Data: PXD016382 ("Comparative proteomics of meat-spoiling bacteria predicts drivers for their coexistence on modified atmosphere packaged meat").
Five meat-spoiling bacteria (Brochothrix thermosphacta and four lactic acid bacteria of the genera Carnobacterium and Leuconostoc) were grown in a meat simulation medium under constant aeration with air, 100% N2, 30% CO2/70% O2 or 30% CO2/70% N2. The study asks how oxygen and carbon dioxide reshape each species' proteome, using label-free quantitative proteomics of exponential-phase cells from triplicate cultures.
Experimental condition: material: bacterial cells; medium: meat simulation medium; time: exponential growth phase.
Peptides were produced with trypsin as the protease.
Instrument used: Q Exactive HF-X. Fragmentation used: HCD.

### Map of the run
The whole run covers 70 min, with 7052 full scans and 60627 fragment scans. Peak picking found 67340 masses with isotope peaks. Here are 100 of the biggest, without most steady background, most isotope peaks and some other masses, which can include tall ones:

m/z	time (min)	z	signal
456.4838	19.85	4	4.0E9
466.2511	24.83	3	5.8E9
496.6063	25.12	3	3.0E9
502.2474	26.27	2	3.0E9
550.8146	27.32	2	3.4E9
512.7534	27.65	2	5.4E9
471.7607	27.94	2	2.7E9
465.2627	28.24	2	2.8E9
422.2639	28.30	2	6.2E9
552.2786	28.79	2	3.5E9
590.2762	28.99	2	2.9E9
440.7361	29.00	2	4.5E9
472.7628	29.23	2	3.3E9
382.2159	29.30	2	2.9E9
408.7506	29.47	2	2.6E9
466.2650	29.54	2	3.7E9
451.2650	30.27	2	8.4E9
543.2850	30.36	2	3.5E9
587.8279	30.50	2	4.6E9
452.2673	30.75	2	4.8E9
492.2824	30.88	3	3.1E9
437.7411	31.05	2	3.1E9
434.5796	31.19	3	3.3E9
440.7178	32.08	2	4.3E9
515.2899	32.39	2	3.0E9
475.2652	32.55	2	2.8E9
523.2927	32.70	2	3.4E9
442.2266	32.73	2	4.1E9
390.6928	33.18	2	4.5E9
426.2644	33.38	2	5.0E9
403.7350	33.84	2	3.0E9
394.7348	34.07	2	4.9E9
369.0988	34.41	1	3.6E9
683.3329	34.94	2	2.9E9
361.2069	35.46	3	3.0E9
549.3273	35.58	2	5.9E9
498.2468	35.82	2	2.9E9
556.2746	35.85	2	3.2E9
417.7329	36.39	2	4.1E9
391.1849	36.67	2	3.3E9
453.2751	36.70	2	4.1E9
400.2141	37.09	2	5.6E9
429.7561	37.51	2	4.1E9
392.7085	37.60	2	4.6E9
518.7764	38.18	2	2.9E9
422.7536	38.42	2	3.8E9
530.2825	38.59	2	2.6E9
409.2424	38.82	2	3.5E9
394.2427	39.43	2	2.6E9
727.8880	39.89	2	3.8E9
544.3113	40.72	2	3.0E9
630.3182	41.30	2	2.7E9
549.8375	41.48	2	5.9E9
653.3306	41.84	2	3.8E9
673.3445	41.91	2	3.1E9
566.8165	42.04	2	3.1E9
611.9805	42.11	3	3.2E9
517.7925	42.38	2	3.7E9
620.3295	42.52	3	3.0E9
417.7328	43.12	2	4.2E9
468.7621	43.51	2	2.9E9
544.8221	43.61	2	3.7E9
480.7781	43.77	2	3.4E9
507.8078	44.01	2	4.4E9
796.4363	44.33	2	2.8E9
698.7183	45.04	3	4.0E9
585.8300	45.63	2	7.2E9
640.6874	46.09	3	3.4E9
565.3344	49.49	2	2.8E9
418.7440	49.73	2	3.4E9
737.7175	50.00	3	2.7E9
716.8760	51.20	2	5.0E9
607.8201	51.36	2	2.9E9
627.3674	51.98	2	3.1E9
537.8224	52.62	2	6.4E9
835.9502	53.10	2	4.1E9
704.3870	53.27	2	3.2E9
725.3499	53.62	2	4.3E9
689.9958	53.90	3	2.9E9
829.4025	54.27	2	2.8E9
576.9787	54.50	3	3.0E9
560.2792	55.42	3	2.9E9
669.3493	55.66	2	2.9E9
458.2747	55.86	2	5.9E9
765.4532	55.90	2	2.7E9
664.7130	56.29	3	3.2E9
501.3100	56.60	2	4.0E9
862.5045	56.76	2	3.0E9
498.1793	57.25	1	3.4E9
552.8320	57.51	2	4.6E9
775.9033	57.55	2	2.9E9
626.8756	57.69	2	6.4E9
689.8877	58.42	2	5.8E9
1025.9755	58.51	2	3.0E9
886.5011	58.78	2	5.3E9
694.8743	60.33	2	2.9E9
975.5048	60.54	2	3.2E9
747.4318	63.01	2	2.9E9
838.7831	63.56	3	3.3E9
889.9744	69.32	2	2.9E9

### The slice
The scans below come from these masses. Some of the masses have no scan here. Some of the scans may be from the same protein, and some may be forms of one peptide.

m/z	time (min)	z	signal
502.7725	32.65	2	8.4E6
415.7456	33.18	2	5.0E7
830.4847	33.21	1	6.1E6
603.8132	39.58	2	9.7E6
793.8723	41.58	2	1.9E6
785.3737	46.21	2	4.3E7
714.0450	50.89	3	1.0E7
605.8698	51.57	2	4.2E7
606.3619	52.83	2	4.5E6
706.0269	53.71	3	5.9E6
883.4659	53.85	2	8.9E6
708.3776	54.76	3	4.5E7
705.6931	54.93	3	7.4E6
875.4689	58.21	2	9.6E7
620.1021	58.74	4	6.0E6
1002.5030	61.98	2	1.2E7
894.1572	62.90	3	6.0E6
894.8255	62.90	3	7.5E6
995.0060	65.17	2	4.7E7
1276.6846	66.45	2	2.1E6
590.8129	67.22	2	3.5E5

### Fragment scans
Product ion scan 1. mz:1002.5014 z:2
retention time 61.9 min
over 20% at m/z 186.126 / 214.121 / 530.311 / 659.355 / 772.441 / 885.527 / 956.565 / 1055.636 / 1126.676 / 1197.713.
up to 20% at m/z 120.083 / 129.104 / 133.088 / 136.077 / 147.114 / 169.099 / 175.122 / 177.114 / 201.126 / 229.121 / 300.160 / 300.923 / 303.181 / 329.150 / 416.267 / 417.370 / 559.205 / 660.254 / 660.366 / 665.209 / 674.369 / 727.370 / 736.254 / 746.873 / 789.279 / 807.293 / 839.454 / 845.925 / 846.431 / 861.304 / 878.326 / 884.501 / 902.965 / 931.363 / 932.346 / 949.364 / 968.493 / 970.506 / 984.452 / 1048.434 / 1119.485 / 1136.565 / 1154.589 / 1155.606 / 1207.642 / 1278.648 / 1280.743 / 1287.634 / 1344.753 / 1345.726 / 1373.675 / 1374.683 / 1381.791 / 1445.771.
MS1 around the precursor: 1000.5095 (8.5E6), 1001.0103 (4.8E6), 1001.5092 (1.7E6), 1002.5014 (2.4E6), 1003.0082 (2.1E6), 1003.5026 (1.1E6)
Interpretation: NVDDDTM(+15.99)AAVALIENLQR
Confidence: 99%
Lower-ranked matches: none
Peaks accounted for: 956.565 = y8+, 1055.636 = y9+, 772.441 = y6+, 659.355 = y5+, 885.527 = y7+, 1126.676 = y10+, 1197.713 = y11+, 186.126 = a2+, 214.121 = b2+, 530.311 = y4+, 175.122 = y1+, 303.181 = y2+, 949.364 = b9+, 1344.753 = y12+, 970.506 = parent-CH4SO++, 932.346 = b9-NH3+, 1280.743 = y12-CH4SO+, 878.326 = b8+, 1048.434 = b10+, 660.254 = b6+, 1381.791 = y13-CH4SO+, 931.363 = b9-H2O+, 416.267 = y3+, 807.293 = b7+, 329.150 = b3+, 1119.485 = b11+, 789.279 = b7-H2O+, 861.304 = b8-NH3+, 559.205 = b5+

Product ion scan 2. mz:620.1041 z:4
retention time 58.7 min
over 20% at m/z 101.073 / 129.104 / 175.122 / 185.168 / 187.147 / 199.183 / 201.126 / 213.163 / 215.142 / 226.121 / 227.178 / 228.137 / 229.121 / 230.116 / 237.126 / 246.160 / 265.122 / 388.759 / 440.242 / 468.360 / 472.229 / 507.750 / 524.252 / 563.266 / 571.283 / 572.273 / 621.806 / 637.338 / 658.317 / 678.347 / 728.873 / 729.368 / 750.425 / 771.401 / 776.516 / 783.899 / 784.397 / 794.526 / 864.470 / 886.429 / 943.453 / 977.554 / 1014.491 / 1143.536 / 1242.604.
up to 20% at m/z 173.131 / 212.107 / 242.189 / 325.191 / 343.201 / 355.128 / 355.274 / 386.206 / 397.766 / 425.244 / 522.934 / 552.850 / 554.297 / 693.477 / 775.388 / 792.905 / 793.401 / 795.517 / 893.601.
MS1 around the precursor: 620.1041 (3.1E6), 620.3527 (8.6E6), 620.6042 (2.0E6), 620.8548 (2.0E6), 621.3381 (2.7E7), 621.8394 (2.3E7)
Interpretation: LLKLPQTVQTLVEAGDLSMGHAR
Confidence: 99%
Lower-ranked matches: none
Peaks accounted for: 658.317 = y6+, 943.453 = y9+, 199.183 = a2+, 1014.491 = y10+, 1143.536 = y11+, 440.242 = y4+, 621.806 = y12++, 572.273 = y11++, 507.750 = y10++, 571.283 = y5+, 468.360 = b4+, 784.397 = y15-NH3++, 771.401 = y7+, 229.121 = int(VE), 563.266 = y11-H2O++, 215.142 = int(TL), 201.126 = int(TV), 227.178 = b2+, 187.147 = int(TL-CO), 794.526 = b7+, 783.899 = y15-H2O++, 1242.604 = y12+, 175.122 = y1+, 776.516 = b7-H2O+, 472.229 = y9++, 388.759 = b7-H2O++, 886.429 = y8+, 101.073 = imm(Q), 185.168 = int(LV-CO), 230.116 = int(QT), 729.368 = y14++ 13C, 728.873 = y14++, 246.160 = y2+, 213.163 = int(LV), 228.137 = int(VQ), 226.121 = int(PQ), 678.347 = y13++, 893.601 = b8+, 355.274 = b3+, 554.297 = int(PQTVQ), 173.131 = int(TV-CO), 693.477 = b6+, 793.401 = y15++ 13C, 212.107 = int(QT-H2O), 397.766 = b7++, 343.201 = int(QTL), 325.191 = int(QTL-H2O), 552.850 = b10-H2O++, 792.905 = y15++, 386.206 = y7++, 242.189 = int(LK)

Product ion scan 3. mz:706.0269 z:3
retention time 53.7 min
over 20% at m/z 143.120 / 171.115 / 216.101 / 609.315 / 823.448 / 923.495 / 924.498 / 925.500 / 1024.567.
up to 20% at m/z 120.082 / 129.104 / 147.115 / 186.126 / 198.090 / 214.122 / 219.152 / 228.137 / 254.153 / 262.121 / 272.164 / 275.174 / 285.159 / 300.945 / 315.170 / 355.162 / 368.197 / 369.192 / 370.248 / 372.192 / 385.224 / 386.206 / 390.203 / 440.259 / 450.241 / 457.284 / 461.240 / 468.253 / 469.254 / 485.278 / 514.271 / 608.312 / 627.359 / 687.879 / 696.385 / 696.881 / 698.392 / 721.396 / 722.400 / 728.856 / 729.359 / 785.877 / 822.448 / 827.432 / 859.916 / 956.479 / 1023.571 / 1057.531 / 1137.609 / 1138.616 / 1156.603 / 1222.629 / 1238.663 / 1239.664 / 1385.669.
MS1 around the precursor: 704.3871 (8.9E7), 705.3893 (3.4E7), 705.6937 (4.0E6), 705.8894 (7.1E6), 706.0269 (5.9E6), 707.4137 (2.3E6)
Interpretation: GLGGLFNANN(+0.98)VTEEALEHTK at M+1
Confidence: 45%
Lower-ranked matches: GLGGLFNAN(+0.98)NVTEEALEHTK at M+1 - 45%
Peaks accounted for (best match): 143.120 = a2+, 171.115 = b2+, 120.082 = imm(F), 1057.531 = y9+, 228.137 = b3+, 285.159 = b4+, 147.115 = y1+, 368.197 = y3-NH3+, 385.224 = y3+, 956.479 = y8+, 698.392 = y6+, 827.432 = y7+, 129.104 = y1-H2O+, 1385.669 = y12+, 729.359 = y13++ 13C, 785.877 = y14++, 627.359 = y5+, 514.271 = y4+, 1156.603 = y10+, 728.856 = y13++

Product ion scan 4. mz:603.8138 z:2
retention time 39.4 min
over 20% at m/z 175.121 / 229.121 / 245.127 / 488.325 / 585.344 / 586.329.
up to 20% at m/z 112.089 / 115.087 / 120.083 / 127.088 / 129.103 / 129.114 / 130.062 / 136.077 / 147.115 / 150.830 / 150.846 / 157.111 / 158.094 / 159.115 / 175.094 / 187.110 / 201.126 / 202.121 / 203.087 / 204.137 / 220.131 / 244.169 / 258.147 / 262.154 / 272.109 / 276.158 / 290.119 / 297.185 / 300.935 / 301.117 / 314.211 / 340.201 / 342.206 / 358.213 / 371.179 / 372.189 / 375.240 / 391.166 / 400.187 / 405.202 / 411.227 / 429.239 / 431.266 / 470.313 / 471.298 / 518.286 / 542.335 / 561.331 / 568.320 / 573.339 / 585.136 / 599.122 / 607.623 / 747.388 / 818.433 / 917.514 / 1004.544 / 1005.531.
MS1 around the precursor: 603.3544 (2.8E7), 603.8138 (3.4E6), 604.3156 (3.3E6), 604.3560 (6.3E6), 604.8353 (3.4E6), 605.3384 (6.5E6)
Interpretation: AMSVATQLEEK
Confidence: 90%
Lower-ranked matches: none
Peaks accounted for: 175.094 = a2+, 818.433 = y7+, 1004.544 = y9+, 203.087 = b2+, 129.103 = y1-H2O+, 747.388 = y6+, 272.109 = b3-H2O+, 290.119 = b3+, 147.115 = y1+, 917.514 = y8+, 518.286 = y4+, 258.147 = y2-H2O+, 276.158 = y2+, 371.179 = b4-H2O+, 405.202 = y3+

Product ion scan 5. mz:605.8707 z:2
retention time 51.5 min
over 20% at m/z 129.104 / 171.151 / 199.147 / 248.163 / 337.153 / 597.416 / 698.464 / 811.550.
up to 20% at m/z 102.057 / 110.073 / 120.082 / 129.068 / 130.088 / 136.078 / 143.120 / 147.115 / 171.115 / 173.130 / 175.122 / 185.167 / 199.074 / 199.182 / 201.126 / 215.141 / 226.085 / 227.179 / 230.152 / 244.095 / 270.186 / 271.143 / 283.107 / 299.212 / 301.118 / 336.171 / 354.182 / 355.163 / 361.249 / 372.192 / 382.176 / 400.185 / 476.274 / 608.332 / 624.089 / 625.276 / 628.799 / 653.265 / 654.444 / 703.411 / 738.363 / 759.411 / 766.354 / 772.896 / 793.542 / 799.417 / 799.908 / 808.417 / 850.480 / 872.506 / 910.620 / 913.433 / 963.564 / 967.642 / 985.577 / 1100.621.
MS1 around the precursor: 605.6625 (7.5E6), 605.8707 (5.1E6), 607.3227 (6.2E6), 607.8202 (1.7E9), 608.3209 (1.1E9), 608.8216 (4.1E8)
Interpretation: ENGVLTPIIVR
Confidence: 99%
Lower-ranked matches: none
Peaks accounted for: 811.550 = y7+, 597.416 = y5+, 698.464 = y6+, 301.118 = b3+, 382.176 = b4-H2O+, 283.107 = b3-H2O+, 226.085 = b2-H2O+, 967.642 = y9+, 175.122 = y1+, 910.620 = y8+, 244.095 = b2+, 372.192 = a4+, 400.185 = b4+, 271.143 = int(NGV), 102.057 = a1+, 299.212 = y5++, 793.542 = y7-H2O+
Apparently also in the isolation window: VVAGGTDNHLFNLDLTK, charge 3, m/z 605.32; its peaks: 147.115 = y1+, 199.147 = b2+, 248.163 = y2+, 270.186 = b3+, 361.249 = y3+, 476.274 = y4+, 703.411 = y6+, 850.480 = y7+, 963.564 = y8+, 1100.621 = y9+

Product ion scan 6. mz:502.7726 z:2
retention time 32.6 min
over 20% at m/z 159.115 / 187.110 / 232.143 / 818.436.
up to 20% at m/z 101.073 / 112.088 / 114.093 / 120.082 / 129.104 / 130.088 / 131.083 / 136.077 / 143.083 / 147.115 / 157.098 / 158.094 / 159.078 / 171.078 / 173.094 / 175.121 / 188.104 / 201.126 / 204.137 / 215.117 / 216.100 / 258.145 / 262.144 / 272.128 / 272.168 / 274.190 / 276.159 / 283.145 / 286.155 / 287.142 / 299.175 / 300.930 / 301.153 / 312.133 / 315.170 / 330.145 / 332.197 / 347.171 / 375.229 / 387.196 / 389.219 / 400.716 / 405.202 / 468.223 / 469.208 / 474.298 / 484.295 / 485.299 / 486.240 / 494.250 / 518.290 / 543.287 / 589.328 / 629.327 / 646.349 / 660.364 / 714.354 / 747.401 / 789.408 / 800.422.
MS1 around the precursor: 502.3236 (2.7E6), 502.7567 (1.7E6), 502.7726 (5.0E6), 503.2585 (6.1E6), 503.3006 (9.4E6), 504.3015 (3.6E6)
Against scan 4, the neutral mass is about 202.08 Da lighter. Shared peaks include scan 4's y1+, y2+, y3+, y4+, y6+ and y7+.
Interpretation: SVATQLEEK
Confidence: 99%
Lower-ranked matches: none
Peaks accounted for: 159.115 = a2+, 818.436 = y7+, 187.110 = b2+, 129.104 = y1-H2O+, 747.401 = y6+, 147.115 = y1+, 518.290 = y4+, 258.145 = b3+, 800.422 = y7-H2O+, 101.073 = imm(Q), 276.159 = y2+, 130.088 = y1-NH3+, 387.196 = y3-H2O+, 646.349 = y5+, 301.153 = int(ATQ), 400.716 = y7-H2O++, 405.202 = y3+, 629.327 = y5-NH3+, 283.145 = int(ATQ-H2O)

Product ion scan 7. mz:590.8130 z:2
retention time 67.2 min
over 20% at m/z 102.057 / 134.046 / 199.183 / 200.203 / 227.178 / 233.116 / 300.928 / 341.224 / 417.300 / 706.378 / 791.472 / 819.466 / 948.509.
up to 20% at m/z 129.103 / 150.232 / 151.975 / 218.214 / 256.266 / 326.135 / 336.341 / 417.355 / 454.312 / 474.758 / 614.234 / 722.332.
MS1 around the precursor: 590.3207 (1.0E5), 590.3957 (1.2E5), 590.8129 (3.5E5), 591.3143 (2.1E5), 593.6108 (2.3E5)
Interpretation: ILNLLDIEVD with an aluminium ion in place of three protons (+23.958 Da); the site is not settled
Confidence: 90%
Lower-ranked matches: none
Peaks accounted for: 819.466 = b7+, 706.378 = b6+, 199.183 = a2+, 134.046 = y1+, 341.224 = b3+, 948.509 = b8+, 233.116 = y2+, 102.057 = imm(E), 791.472 = a7+, 227.178 = b2+, 614.234 = y5+, 454.312 = b4+

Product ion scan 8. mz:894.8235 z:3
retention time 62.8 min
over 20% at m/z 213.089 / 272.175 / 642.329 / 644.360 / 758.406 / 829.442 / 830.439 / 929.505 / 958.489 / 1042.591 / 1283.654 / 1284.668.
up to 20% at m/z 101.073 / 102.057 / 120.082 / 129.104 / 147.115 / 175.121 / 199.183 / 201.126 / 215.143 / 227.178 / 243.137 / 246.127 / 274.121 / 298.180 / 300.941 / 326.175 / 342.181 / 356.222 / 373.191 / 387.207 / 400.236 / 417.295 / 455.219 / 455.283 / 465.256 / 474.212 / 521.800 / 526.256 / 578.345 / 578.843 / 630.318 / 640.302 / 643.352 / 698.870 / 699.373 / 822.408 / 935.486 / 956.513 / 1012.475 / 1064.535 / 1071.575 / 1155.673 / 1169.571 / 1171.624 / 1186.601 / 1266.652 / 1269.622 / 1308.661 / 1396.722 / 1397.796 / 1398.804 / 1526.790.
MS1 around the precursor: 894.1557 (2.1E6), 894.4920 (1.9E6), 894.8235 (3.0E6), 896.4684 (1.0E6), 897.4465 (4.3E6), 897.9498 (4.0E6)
Interpretation: KVTDGESIVLIELPDIEANPFQPR at M+2
Confidence: 99%
Lower-ranked matches: none
Peaks accounted for: 1284.668 = y11+ 13C, 1283.654 = y11+, 272.175 = y2+, 644.360 = y5+, 1042.591 = b10+, 929.505 = b9+, 830.439 = b8+, 829.442 = y7+, 958.489 = y8+, 213.089 = int(PD), 758.406 = y6+, 642.329 = y11++, 521.800 = b10++, 1398.804 = b13+ 13C, 1397.796 = b13+, 243.137 = int(IE), 326.175 = int(LPD), 1155.673 = b11+, 465.256 = b9++, 455.219 = int(ELPD), 1071.575 = y9+, 400.236 = y3+, 356.222 = int(LIE), 578.843 = b11++ 13C, 1186.601 = y10+, 227.178 = int(LI), 578.345 = b11++, 640.302 = int(PDIEAN), 526.256 = int(PDIEA), 102.057 = imm(E), 699.373 = y12++ 13C, 373.191 = int(PFQ), 215.143 = int(IE-CO), 175.121 = y1+, 199.183 = int(LI-CO), 201.126 = int(VT), 120.082 = imm(F), 698.870 = y12++, 1169.571 = y10-NH3+, 630.318 = b6+, 101.073 = imm(Q)

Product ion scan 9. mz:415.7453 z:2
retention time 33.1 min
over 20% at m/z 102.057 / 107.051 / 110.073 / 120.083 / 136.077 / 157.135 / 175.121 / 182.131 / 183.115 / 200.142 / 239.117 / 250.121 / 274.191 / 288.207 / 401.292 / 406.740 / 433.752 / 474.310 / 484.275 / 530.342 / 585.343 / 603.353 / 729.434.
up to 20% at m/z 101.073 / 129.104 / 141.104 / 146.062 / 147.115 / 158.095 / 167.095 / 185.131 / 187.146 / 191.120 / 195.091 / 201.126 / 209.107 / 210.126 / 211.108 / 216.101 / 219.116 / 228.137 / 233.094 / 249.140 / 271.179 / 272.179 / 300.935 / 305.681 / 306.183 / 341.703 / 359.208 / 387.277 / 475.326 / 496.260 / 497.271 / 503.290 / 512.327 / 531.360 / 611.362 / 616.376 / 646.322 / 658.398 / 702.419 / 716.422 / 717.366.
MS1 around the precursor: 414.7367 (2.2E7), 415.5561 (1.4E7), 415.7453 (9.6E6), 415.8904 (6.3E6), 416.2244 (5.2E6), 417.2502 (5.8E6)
Interpretation: QVESLVR
Confidence: 99%
Lower-ranked matches: none
Peaks accounted for: 175.121 = y1+, 406.740 = parent-H2O++, 603.353 = y5+, 474.310 = y4+, 102.057 = imm(E), 200.142 = a2+, 585.343 = y5-H2O+, 274.191 = y2+, 387.277 = y3+, 210.126 = b2-H2O+, 211.108 = b2-NH3+, 101.073 = a1+, 228.137 = b2+, 702.419 = y6+, 158.095 = y1-NH3+

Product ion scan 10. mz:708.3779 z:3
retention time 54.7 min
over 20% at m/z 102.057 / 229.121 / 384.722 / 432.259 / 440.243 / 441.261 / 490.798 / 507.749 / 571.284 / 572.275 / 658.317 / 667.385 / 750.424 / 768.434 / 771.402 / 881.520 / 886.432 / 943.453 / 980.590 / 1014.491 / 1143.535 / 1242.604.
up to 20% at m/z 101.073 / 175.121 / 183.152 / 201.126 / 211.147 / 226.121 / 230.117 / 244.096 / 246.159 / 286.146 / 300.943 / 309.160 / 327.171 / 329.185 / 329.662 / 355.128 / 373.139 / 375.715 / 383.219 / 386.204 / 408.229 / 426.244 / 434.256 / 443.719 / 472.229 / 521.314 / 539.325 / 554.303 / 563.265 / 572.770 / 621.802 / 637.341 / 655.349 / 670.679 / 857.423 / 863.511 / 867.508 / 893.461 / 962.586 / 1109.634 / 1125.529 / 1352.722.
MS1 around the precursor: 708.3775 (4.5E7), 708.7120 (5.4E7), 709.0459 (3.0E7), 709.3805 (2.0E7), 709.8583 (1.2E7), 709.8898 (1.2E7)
Interpretation: PLQTVQTLVEAGDLSMGHAR
Confidence: 40%
Lower-ranked matches: LPQTVQTLVEAGDLSMGHAR - 35%
Two adjacent residues could be the other way round.
Peaks accounted for (best match): 658.317 = y6+, 943.453 = y9+, 1014.491 = y10+, 1143.535 = y11+, 768.434 = b7+, 440.243 = y4+, 771.402 = y7+, 571.284 = y5+, 881.520 = b8+, 750.424 = b7-H2O+, 886.432 = y8+, 229.121 = int(VE), 980.590 = b9+, 1242.604 = y12+, 102.057 = imm(E), 507.749 = y10++, 572.275 = y11++, 667.385 = b6+, 863.511 = b8-H2O+, 386.204 = y7++, 183.152 = a2+, 472.229 = y9++, 246.159 = y2+, 175.121 = y1+, 329.662 = y6++, 539.325 = b5+, 101.073 = imm(Q), 1109.634 = b10+, 201.126 = int(TV), 383.219 = y3+, 373.139 = int(EAGD), 211.147 = b2+, 521.314 = b5-H2O+, 563.265 = y11-H2O++, 244.096 = int(AGD), 329.185 = int(QTV), 1125.529 = y11-H2O+, 621.802 = y12++, 1352.722 = b13+, 962.586 = b9-H2O+, 443.719 = y8++, 286.146 = y5++, 230.117 = int(QT)

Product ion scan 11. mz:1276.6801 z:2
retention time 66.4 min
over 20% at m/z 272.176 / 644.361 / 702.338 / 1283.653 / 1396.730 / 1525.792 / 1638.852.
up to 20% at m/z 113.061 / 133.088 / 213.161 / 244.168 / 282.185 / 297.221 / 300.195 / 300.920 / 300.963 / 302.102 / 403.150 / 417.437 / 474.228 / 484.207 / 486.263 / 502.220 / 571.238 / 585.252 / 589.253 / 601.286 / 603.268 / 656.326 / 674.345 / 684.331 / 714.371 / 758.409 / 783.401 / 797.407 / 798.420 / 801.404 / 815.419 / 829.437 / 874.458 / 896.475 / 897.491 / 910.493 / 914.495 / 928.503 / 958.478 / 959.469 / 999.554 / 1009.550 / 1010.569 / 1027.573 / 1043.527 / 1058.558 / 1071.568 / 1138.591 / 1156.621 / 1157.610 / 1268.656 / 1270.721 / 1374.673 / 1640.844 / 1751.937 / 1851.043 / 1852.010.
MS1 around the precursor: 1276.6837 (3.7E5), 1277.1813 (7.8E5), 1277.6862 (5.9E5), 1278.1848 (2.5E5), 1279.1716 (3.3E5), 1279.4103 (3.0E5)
Interpretation: VTDGESIVLIELPDIEANPFQPR
Confidence: 99%
Lower-ranked matches: none
Peaks accounted for: 1283.653 = y11+, 1525.792 = y13+, 272.176 = y2+, 1396.730 = y12+, 1638.852 = y14+, 702.338 = b7+, 644.361 = y5+, 801.404 = b8+, 1751.937 = y15+, 914.495 = b9+, 684.331 = b7-H2O+, 783.401 = b8-H2O+, 1071.568 = y9+, 403.150 = int(TDGE), 1156.621 = b11+, 896.475 = b9-H2O+, 1027.573 = b10+, 829.437 = y7+, 589.253 = b6+, 958.478 = y8+, 502.220 = b5+, 300.195 = int(SIV), 571.238 = b6-H2O+, 1851.043 = y16+, 484.207 = b5-H2O+, 1009.550 = b10-H2O+, 282.185 = int(SIV-H2O), 758.409 = y6+, 213.161 = int(IV), 674.345 = a7+, 1138.591 = b11-H2O+, 302.102 = int(DGE), 474.228 = a5+

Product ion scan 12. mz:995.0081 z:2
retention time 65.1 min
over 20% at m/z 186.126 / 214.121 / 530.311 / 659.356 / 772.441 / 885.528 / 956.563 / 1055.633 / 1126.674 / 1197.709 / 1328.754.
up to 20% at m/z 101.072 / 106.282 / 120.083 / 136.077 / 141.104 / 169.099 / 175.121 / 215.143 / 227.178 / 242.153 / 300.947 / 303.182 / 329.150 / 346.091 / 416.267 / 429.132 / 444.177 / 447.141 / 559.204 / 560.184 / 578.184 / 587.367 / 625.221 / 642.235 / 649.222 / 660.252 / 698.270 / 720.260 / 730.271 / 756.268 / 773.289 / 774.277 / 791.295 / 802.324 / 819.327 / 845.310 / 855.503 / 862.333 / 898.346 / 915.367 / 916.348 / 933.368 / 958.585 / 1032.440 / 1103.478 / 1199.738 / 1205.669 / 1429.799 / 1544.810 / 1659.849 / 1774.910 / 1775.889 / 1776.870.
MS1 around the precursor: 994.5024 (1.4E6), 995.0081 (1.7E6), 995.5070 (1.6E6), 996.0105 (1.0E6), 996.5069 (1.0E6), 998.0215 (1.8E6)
Interpretation: NVDDDTMAAVALIENLQR at M+1
Confidence: 99%
Lower-ranked matches: none
Peaks accounted for: 956.563 = y8+, 1126.674 = y10+, 1055.633 = y9+, 1197.709 = y11+, 186.126 = a2+, 659.356 = y5+, 772.441 = y6+, 885.528 = y7+, 214.121 = b2+, 530.311 = y4+, 1328.754 = y12+, 175.121 = y1+, 933.368 = b9+, 660.252 = b6+, 303.182 = y2+, 916.348 = b9-NH3+, 1429.799 = y13+, 862.333 = b8+, 559.204 = b5+, 845.310 = b8-NH3+, 447.141 = int(DDDT), 329.150 = b3+, 642.235 = b6-H2O+, 773.289 = b7-H2O+, 791.295 = b7+, 1032.440 = b10+, 774.277 = b7-NH3+, 1544.810 = y14+, 416.267 = y3+, 1659.849 = y15+, 227.178 = int(LI), 915.367 = b9-H2O+, 444.177 = b4+, 242.153 = int(LQ), 346.091 = int(DDD), 101.072 = imm(Q), 1103.478 = b11+

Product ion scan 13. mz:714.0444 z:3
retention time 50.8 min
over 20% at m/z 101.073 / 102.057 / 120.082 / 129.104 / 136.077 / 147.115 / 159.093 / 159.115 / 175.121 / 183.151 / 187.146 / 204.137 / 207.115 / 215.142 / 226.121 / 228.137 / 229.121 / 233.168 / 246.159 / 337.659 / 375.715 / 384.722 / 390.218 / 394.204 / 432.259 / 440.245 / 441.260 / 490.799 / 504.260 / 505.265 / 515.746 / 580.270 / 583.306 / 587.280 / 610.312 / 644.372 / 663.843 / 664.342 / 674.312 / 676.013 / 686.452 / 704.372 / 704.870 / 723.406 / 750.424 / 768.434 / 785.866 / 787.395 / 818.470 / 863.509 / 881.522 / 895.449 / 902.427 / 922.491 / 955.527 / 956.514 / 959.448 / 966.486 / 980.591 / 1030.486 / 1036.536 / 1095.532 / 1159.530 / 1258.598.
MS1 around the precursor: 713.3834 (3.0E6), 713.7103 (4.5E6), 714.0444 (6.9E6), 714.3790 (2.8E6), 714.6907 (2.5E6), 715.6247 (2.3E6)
Interpretation: LPQTVQTLVEAGDLSM(+15.99)GHAR at M+1
Confidence: 98%
Lower-ranked matches: none
Peaks accounted for: 959.448 = y9+, 674.312 = y6+, 768.434 = b7+, 1159.530 = y11+, 1030.486 = y10+, 881.522 = b8+, 676.013 = y19+++, 440.245 = y4+, 787.395 = y7+, 750.424 = b7-H2O+, 610.312 = y6-CH4SO+, 102.057 = imm(E), 895.449 = y9-CH4SO+, 101.073 = imm(Q), 246.159 = y2+, 515.746 = y10++, 175.121 = y1+, 183.151 = a2+, 980.591 = b9+, 966.486 = y10-CH4SO+, 902.427 = y8+, 580.270 = y11++, 587.280 = y5+, 863.509 = b8-H2O+, 394.204 = y7++, 1095.532 = y11-CH4SO+, 337.659 = y6++, 1258.598 = y12+

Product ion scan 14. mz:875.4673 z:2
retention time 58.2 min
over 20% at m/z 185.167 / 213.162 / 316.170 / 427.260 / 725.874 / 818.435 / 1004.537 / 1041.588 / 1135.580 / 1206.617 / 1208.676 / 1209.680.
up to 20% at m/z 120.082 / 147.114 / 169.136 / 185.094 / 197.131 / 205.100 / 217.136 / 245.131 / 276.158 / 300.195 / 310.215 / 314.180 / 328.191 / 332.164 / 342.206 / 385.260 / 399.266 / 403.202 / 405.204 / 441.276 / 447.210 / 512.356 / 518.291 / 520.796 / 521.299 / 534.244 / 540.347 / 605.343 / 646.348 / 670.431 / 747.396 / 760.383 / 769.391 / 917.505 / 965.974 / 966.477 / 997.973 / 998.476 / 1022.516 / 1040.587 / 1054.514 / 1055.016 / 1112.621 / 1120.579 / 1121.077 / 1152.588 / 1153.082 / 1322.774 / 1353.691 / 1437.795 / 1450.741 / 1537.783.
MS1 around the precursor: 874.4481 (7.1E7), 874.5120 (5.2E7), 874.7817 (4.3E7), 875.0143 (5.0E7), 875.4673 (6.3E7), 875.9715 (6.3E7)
Compared with scan 4, this peptide measures about 543.31 Da heavier. Recurring here: scan 4's y1+, y2+, y3+, y4+, y6+, y7+, y8+ and y9+.
Interpretation: IVSPFAMSVATQLEEK
Confidence: 99%
Lower-ranked matches: none
Peaks accounted for: 213.162 = b2+, 185.167 = a2+, 1004.537 = y9+, 1135.580 = y10+, 725.874 = y13++, 818.435 = y7+, 1206.617 = y11+, 316.170 = int(PFA), 769.391 = y14++, 1537.783 = y14+, 917.505 = y8+, 747.396 = y6+, 403.202 = int(SPFA), 1450.741 = y13+, 245.131 = int(PF), 300.195 = b3+, 217.136 = int(PF-CO), 120.082 = imm(F), 332.164 = int(SPF), 1353.691 = y12+, 534.244 = int(PFAMS), 518.291 = y4+, 276.158 = y2+, 185.094 = int(SP), 760.383 = y14-H2O++, 447.210 = int(PFAM), 646.348 = y5+, 147.114 = y1+, 405.204 = y3+

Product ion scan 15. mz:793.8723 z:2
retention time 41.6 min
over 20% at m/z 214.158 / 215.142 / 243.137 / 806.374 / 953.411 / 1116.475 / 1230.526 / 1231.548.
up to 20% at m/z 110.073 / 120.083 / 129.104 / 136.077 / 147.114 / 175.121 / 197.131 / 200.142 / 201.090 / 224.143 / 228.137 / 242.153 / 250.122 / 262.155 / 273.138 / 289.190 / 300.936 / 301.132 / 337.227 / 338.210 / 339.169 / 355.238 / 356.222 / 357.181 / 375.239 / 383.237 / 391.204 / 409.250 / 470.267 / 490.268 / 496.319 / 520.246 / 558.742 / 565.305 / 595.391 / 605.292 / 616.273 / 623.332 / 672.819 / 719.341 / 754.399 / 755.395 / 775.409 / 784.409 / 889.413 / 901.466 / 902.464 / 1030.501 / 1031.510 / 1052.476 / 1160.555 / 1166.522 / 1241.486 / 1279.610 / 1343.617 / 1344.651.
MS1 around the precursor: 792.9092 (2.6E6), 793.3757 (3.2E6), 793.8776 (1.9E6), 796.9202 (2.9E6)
Interpretation: IEINYM(+15.99)SNDDLSR at M+1
Confidence: 99%
Lower-ranked matches: none
Peaks accounted for: 243.137 = b2+, 806.374 = y7+, 215.142 = a2+, 953.411 = y8+, 1230.526 = y10+, 1116.475 = y9+, 228.137 = int(IN), 1166.522 = y10-CH4SO+, 889.413 = y8-CH4SO+, 1052.476 = y9-CH4SO+, 375.239 = y3+, 1343.617 = y11+, 262.155 = y2+, 490.268 = y4+, 719.341 = y6+, 558.742 = y9++, 338.210 = b3-H2O+, 356.222 = b3+, 1279.610 = y11-CH4SO+, 175.121 = y1+, 136.077 = imm(Y), 391.204 = int(INY), 470.267 = b4+, 200.142 = int(IN-CO), 605.292 = y5+, 339.169 = int(EIN-H2O), 357.181 = int(EIN), 520.246 = int(EINY)

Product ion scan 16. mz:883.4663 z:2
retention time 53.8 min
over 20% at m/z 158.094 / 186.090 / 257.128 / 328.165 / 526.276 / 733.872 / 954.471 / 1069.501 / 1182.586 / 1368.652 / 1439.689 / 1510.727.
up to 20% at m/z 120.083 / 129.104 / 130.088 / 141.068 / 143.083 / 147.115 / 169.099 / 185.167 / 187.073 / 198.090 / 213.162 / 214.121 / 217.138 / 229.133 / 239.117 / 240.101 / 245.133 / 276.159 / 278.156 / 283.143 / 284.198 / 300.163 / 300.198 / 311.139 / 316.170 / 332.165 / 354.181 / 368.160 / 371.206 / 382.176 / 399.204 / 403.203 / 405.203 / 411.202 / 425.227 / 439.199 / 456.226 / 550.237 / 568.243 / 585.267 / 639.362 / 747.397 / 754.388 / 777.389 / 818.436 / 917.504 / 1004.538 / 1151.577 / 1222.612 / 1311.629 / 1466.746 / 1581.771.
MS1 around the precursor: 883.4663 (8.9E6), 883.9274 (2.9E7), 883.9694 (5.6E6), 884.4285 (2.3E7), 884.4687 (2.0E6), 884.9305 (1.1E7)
Relative to scan 14, the neutral mass is about 16.00 Da heavier. The peaks in common include that scan's b3+, y1+, y2+, y3+, y6+, y7+, y8+ and y9+. Moved by the same mass, divided by the ion's charge: scan 14's y10+ to 1151.577, y11+ to 1222.612, y13+ to 1466.746, y13++ to 733.872, y14++ to 777.389.
Interpretation: IVSPFAM(+15.99)SVATQLEEK
Confidence: 99%
Lower-ranked matches: none
Peaks accounted for: 733.872 = y13++, 777.389 = y14++, 213.162 = b2+, 185.167 = a2+, 147.115 = y1+, 818.436 = y7+, 120.083 = imm(F), 1004.538 = y9+, 1222.612 = y11+, 1151.577 = y10+, 129.104 = y1-H2O+, 747.397 = y6+, 1466.746 = y13+, 917.504 = y8+, 276.159 = y2+, 300.198 = b3+, 405.203 = y3+, 130.088 = y1-NH3+

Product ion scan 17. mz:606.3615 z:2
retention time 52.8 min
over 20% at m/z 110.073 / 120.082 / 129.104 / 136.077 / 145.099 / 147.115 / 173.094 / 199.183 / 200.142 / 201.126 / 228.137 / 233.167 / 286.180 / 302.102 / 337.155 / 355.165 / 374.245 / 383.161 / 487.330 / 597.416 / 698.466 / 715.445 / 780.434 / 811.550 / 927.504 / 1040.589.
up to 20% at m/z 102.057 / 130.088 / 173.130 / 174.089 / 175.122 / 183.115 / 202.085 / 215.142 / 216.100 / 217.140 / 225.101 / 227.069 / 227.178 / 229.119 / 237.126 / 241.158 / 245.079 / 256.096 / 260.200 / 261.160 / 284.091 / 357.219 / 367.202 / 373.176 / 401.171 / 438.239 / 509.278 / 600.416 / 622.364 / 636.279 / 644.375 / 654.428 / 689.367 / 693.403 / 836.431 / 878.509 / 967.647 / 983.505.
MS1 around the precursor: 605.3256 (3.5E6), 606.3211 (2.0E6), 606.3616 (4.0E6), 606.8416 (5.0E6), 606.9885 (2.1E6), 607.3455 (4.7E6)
Against scan 5, this peptide measures about 0.98 Da heavier. The peaks in common include scan 5's y1+, y5+, y6+, y7+ and y9+. Shifted by that mass: that scan's b2+ to 245.079, b3+ to 302.102, b4+ to 401.171.
Interpretation: EN(+0.98)GVLTPIIVR
Confidence: 98%
Lower-ranked matches: none
Peaks accounted for: 811.550 = y7+, 597.416 = y5+, 698.466 = y6+, 302.102 = b3+, 383.161 = b4-H2O+, 227.069 = b2-H2O+, 373.176 = a4+, 967.647 = y9+, 175.122 = y1+, 401.171 = b4+, 284.091 = b3-H2O+, 245.079 = b2+, 102.057 = a1+

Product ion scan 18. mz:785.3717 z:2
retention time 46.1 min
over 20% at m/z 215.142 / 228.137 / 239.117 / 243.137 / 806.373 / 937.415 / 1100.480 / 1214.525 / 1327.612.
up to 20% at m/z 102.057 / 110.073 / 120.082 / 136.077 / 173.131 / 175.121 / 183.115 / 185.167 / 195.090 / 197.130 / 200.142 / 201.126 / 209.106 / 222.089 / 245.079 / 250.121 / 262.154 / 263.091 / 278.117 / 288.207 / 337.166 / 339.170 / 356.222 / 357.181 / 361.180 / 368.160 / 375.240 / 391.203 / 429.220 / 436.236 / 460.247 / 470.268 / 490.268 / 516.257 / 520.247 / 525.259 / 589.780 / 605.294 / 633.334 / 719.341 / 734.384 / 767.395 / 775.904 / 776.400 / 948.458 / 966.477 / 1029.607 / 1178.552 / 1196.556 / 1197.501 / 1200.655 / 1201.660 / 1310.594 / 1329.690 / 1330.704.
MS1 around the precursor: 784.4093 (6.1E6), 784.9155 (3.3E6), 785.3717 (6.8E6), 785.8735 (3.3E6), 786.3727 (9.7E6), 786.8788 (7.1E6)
Interpretation: IEINYMSNDDLSR
Confidence: 99%
Lower-ranked matches: none
Peaks accounted for: 243.137 = b2+, 937.415 = y8+, 806.373 = y7+, 215.142 = a2+, 1214.525 = y10+, 1100.480 = y9+, 228.137 = int(IN), 1327.612 = y11+, 490.268 = y4+, 375.240 = y3+, 391.203 = int(INY), 719.341 = y6+, 520.247 = int(EINY), 175.121 = y1+, 136.077 = imm(Y), 356.222 = b3+, 357.181 = int(EIN), 470.268 = b4+, 278.117 = int(NY), 250.121 = int(NY-CO), 339.170 = int(EIN-H2O), 1197.501 = y10-NH3+, 262.154 = y2+, 605.294 = y5+, 200.142 = int(IN-CO), 633.334 = b5+, 102.057 = imm(E), 183.115 = int(LS-H2O), 173.131 = int(LS-CO), 201.126 = int(LS), 1310.594 = y11-NH3+

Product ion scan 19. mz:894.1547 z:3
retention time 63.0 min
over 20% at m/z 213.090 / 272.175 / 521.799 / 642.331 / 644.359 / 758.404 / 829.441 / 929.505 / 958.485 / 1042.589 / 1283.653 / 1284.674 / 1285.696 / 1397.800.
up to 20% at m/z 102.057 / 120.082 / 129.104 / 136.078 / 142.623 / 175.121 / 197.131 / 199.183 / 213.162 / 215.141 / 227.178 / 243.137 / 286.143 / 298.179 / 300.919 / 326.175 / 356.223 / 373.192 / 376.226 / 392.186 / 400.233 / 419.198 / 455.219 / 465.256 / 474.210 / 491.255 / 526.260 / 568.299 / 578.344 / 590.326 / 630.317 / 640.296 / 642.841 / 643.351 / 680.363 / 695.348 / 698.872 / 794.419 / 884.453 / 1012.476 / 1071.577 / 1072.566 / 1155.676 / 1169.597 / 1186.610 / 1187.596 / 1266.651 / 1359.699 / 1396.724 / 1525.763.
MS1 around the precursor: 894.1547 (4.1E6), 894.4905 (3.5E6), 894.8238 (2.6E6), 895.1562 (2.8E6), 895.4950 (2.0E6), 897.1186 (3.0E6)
Compared with scan 11, the neutral mass is about 128.10 Da heavier. Recurring here: scan 11's y2+, y5+, y6+, y7+, y8+, y9+ and y11+. Moved by the same mass: that scan's b5+ to 630.317 (b6+ here), b8+ to 929.505 (b9+ here), b9+ to 1042.589 (b10+ here), b10+ to 1155.676 (b11+ here).
Interpretation: KVTDGESIVLIELPDIEANPFQPR
Confidence: 99%
Lower-ranked matches: none
Peaks accounted for: 1283.653 = y11+, 644.359 = y5+, 272.175 = y2+, 1042.589 = b10+, 929.505 = b9+, 958.485 = y8+, 829.441 = y7+, 642.331 = y11++, 1397.800 = b13+, 521.799 = b10++, 758.404 = y6+, 213.090 = int(PD), 243.137 = int(IE), 1155.676 = b11+, 326.175 = int(LPD), 455.219 = int(ELPD), 1071.577 = y9+, 465.256 = b9++, 578.344 = b11++, 356.223 = int(LIE), 400.233 = y3+, 215.141 = int(IE-CO), 640.296 = int(PDIEAN), 526.260 = int(PDIEA), 373.192 = int(PFQ), 698.872 = y12++, 227.178 = int(LI), 175.121 = y1+, 199.183 = int(LI-CO), 120.082 = imm(F), 213.162 = int(IV), 102.057 = imm(E), 630.317 = b6+

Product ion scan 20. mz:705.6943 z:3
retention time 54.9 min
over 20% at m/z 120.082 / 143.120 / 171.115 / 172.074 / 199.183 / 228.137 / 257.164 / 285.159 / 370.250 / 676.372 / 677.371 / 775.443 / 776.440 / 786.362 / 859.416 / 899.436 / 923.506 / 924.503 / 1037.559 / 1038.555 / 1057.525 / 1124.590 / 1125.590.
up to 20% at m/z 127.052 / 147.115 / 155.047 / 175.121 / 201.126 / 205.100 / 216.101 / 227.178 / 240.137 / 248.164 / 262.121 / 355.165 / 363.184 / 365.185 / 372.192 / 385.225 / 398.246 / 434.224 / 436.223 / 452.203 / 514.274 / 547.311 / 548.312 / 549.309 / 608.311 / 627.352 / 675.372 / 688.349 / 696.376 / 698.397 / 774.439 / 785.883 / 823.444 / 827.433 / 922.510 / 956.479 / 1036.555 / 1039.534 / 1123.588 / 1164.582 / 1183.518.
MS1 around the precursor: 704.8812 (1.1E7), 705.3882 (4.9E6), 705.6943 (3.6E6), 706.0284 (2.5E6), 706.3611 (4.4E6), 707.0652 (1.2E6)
Interpretation: GLGGLFNAN(+0.98)NVTEEALEHTK
Confidence: 35%
Lower-ranked matches: GLGGLFN(+0.98)ANNVTEEALEHTK - 35%; GLGGLFNANN(+0.98)VTEEALEHTK - 25%
Same sequence; the site is what is uncertain.
Peaks accounted for (best match): 143.120 = a2+, 1057.525 = y9+, 171.115 = b2+, 285.159 = b4+, 120.082 = imm(F), 370.250 = a5+, 228.137 = b3+, 859.416 = y15++, 257.164 = a4+, 956.479 = y8+, 785.883 = y14++, 827.433 = y7+, 385.225 = y3+, 698.397 = y6+, 514.274 = y4+, 1039.534 = y9-H2O+, 147.115 = y1+, 627.352 = y5+, 248.164 = y2+, 398.246 = b5+

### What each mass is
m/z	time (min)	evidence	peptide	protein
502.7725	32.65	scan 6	SVATQLEEK	ParB/RepB/Spo0J family partition protein (A0AB35FYL5)
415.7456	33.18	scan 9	QVESLVR	ParB/RepB/Spo0J family partition protein (A0AB35FYL5)
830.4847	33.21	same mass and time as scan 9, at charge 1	QVESLVR	ParB/RepB/Spo0J family partition protein (A0AB35FYL5)
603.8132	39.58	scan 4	AMSVATQLEEK	ParB/RepB/Spo0J family partition protein (A0AB35FYL5)
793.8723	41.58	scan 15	IEINYM(+15.99)SNDDLSR at M+1	ParB/RepB/Spo0J family partition protein (A0AB35FYL5)
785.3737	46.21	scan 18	IEINYMSNDDLSR	ParB/RepB/Spo0J family partition protein (A0AB35FYL5)
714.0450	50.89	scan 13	LPQTVQTLVEAGDLSM(+15.99)GHAR at M+1	ParB/RepB/Spo0J family partition protein (A0AB35FYL5)
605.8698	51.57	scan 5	ENGVLTPIIVR	ParB/RepB/Spo0J family partition protein (A0AB35FYL5)
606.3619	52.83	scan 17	EN(+0.98)GVLTPIIVR	ParB/RepB/Spo0J family partition protein (A0AB35FYL5)
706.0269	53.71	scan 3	GLGGLFNANN(+0.98)VTEEALEHTK at M+1 (uncertain)	ParB/RepB/Spo0J family partition protein (A0AB35FYL5)
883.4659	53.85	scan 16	IVSPFAM(+15.99)SVATQLEEK	ParB/RepB/Spo0J family partition protein (A0AB35FYL5)
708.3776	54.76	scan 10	PLQTVQTLVEAGDLSMGHAR (only a guess)	-
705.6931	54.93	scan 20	GLGGLFNAN(+0.98)NVTEEALEHTK (site uncertain)	ParB/RepB/Spo0J family partition protein (A0AB35FYL5)
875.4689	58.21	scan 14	IVSPFAMSVATQLEEK	ParB/RepB/Spo0J family partition protein (A0AB35FYL5)
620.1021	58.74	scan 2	LLKLPQTVQTLVEAGDLSMGHAR	ParB/RepB/Spo0J family partition protein (A0AB35FYL5)
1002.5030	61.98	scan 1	NVDDDTM(+15.99)AAVALIENLQR	ParB/RepB/Spo0J family partition protein (A0AB35FYL5)
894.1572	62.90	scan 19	KVTDGESIVLIELPDIEANPFQPR	ParB/RepB/Spo0J family partition protein (A0AB35FYL5)
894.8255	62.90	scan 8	KVTDGESIVLIELPDIEANPFQPR at M+2	ParB/RepB/Spo0J family partition protein (A0AB35FYL5)
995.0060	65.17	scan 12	NVDDDTMAAVALIENLQR at M+1	ParB/RepB/Spo0J family partition protein (A0AB35FYL5)
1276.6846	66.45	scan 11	VTDGESIVLIELPDIEANPFQPR	ParB/RepB/Spo0J family partition protein (A0AB35FYL5)
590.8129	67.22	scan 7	ILNLLDIEVD + an aluminium ion in place of three protons (+23.958 Da) (site open)	ParB/RepB/Spo0J family partition protein (A0AB35FYL5)

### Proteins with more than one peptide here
- Scans 1, 2, 3, 4, 5, 6, 7, 8, 9, 11, 12, 13, 14, 15, 16, 17, 18, 19 and 20: 13 peptides of ParB/RepB/Spo0J family partition protein (KII88_02680, A0AB35FYL5). These scans cover residues 11-30, 35-58, 75-85, 117-134, 177-199, 226-232, 245-260 and 277-299 of its 299 residues.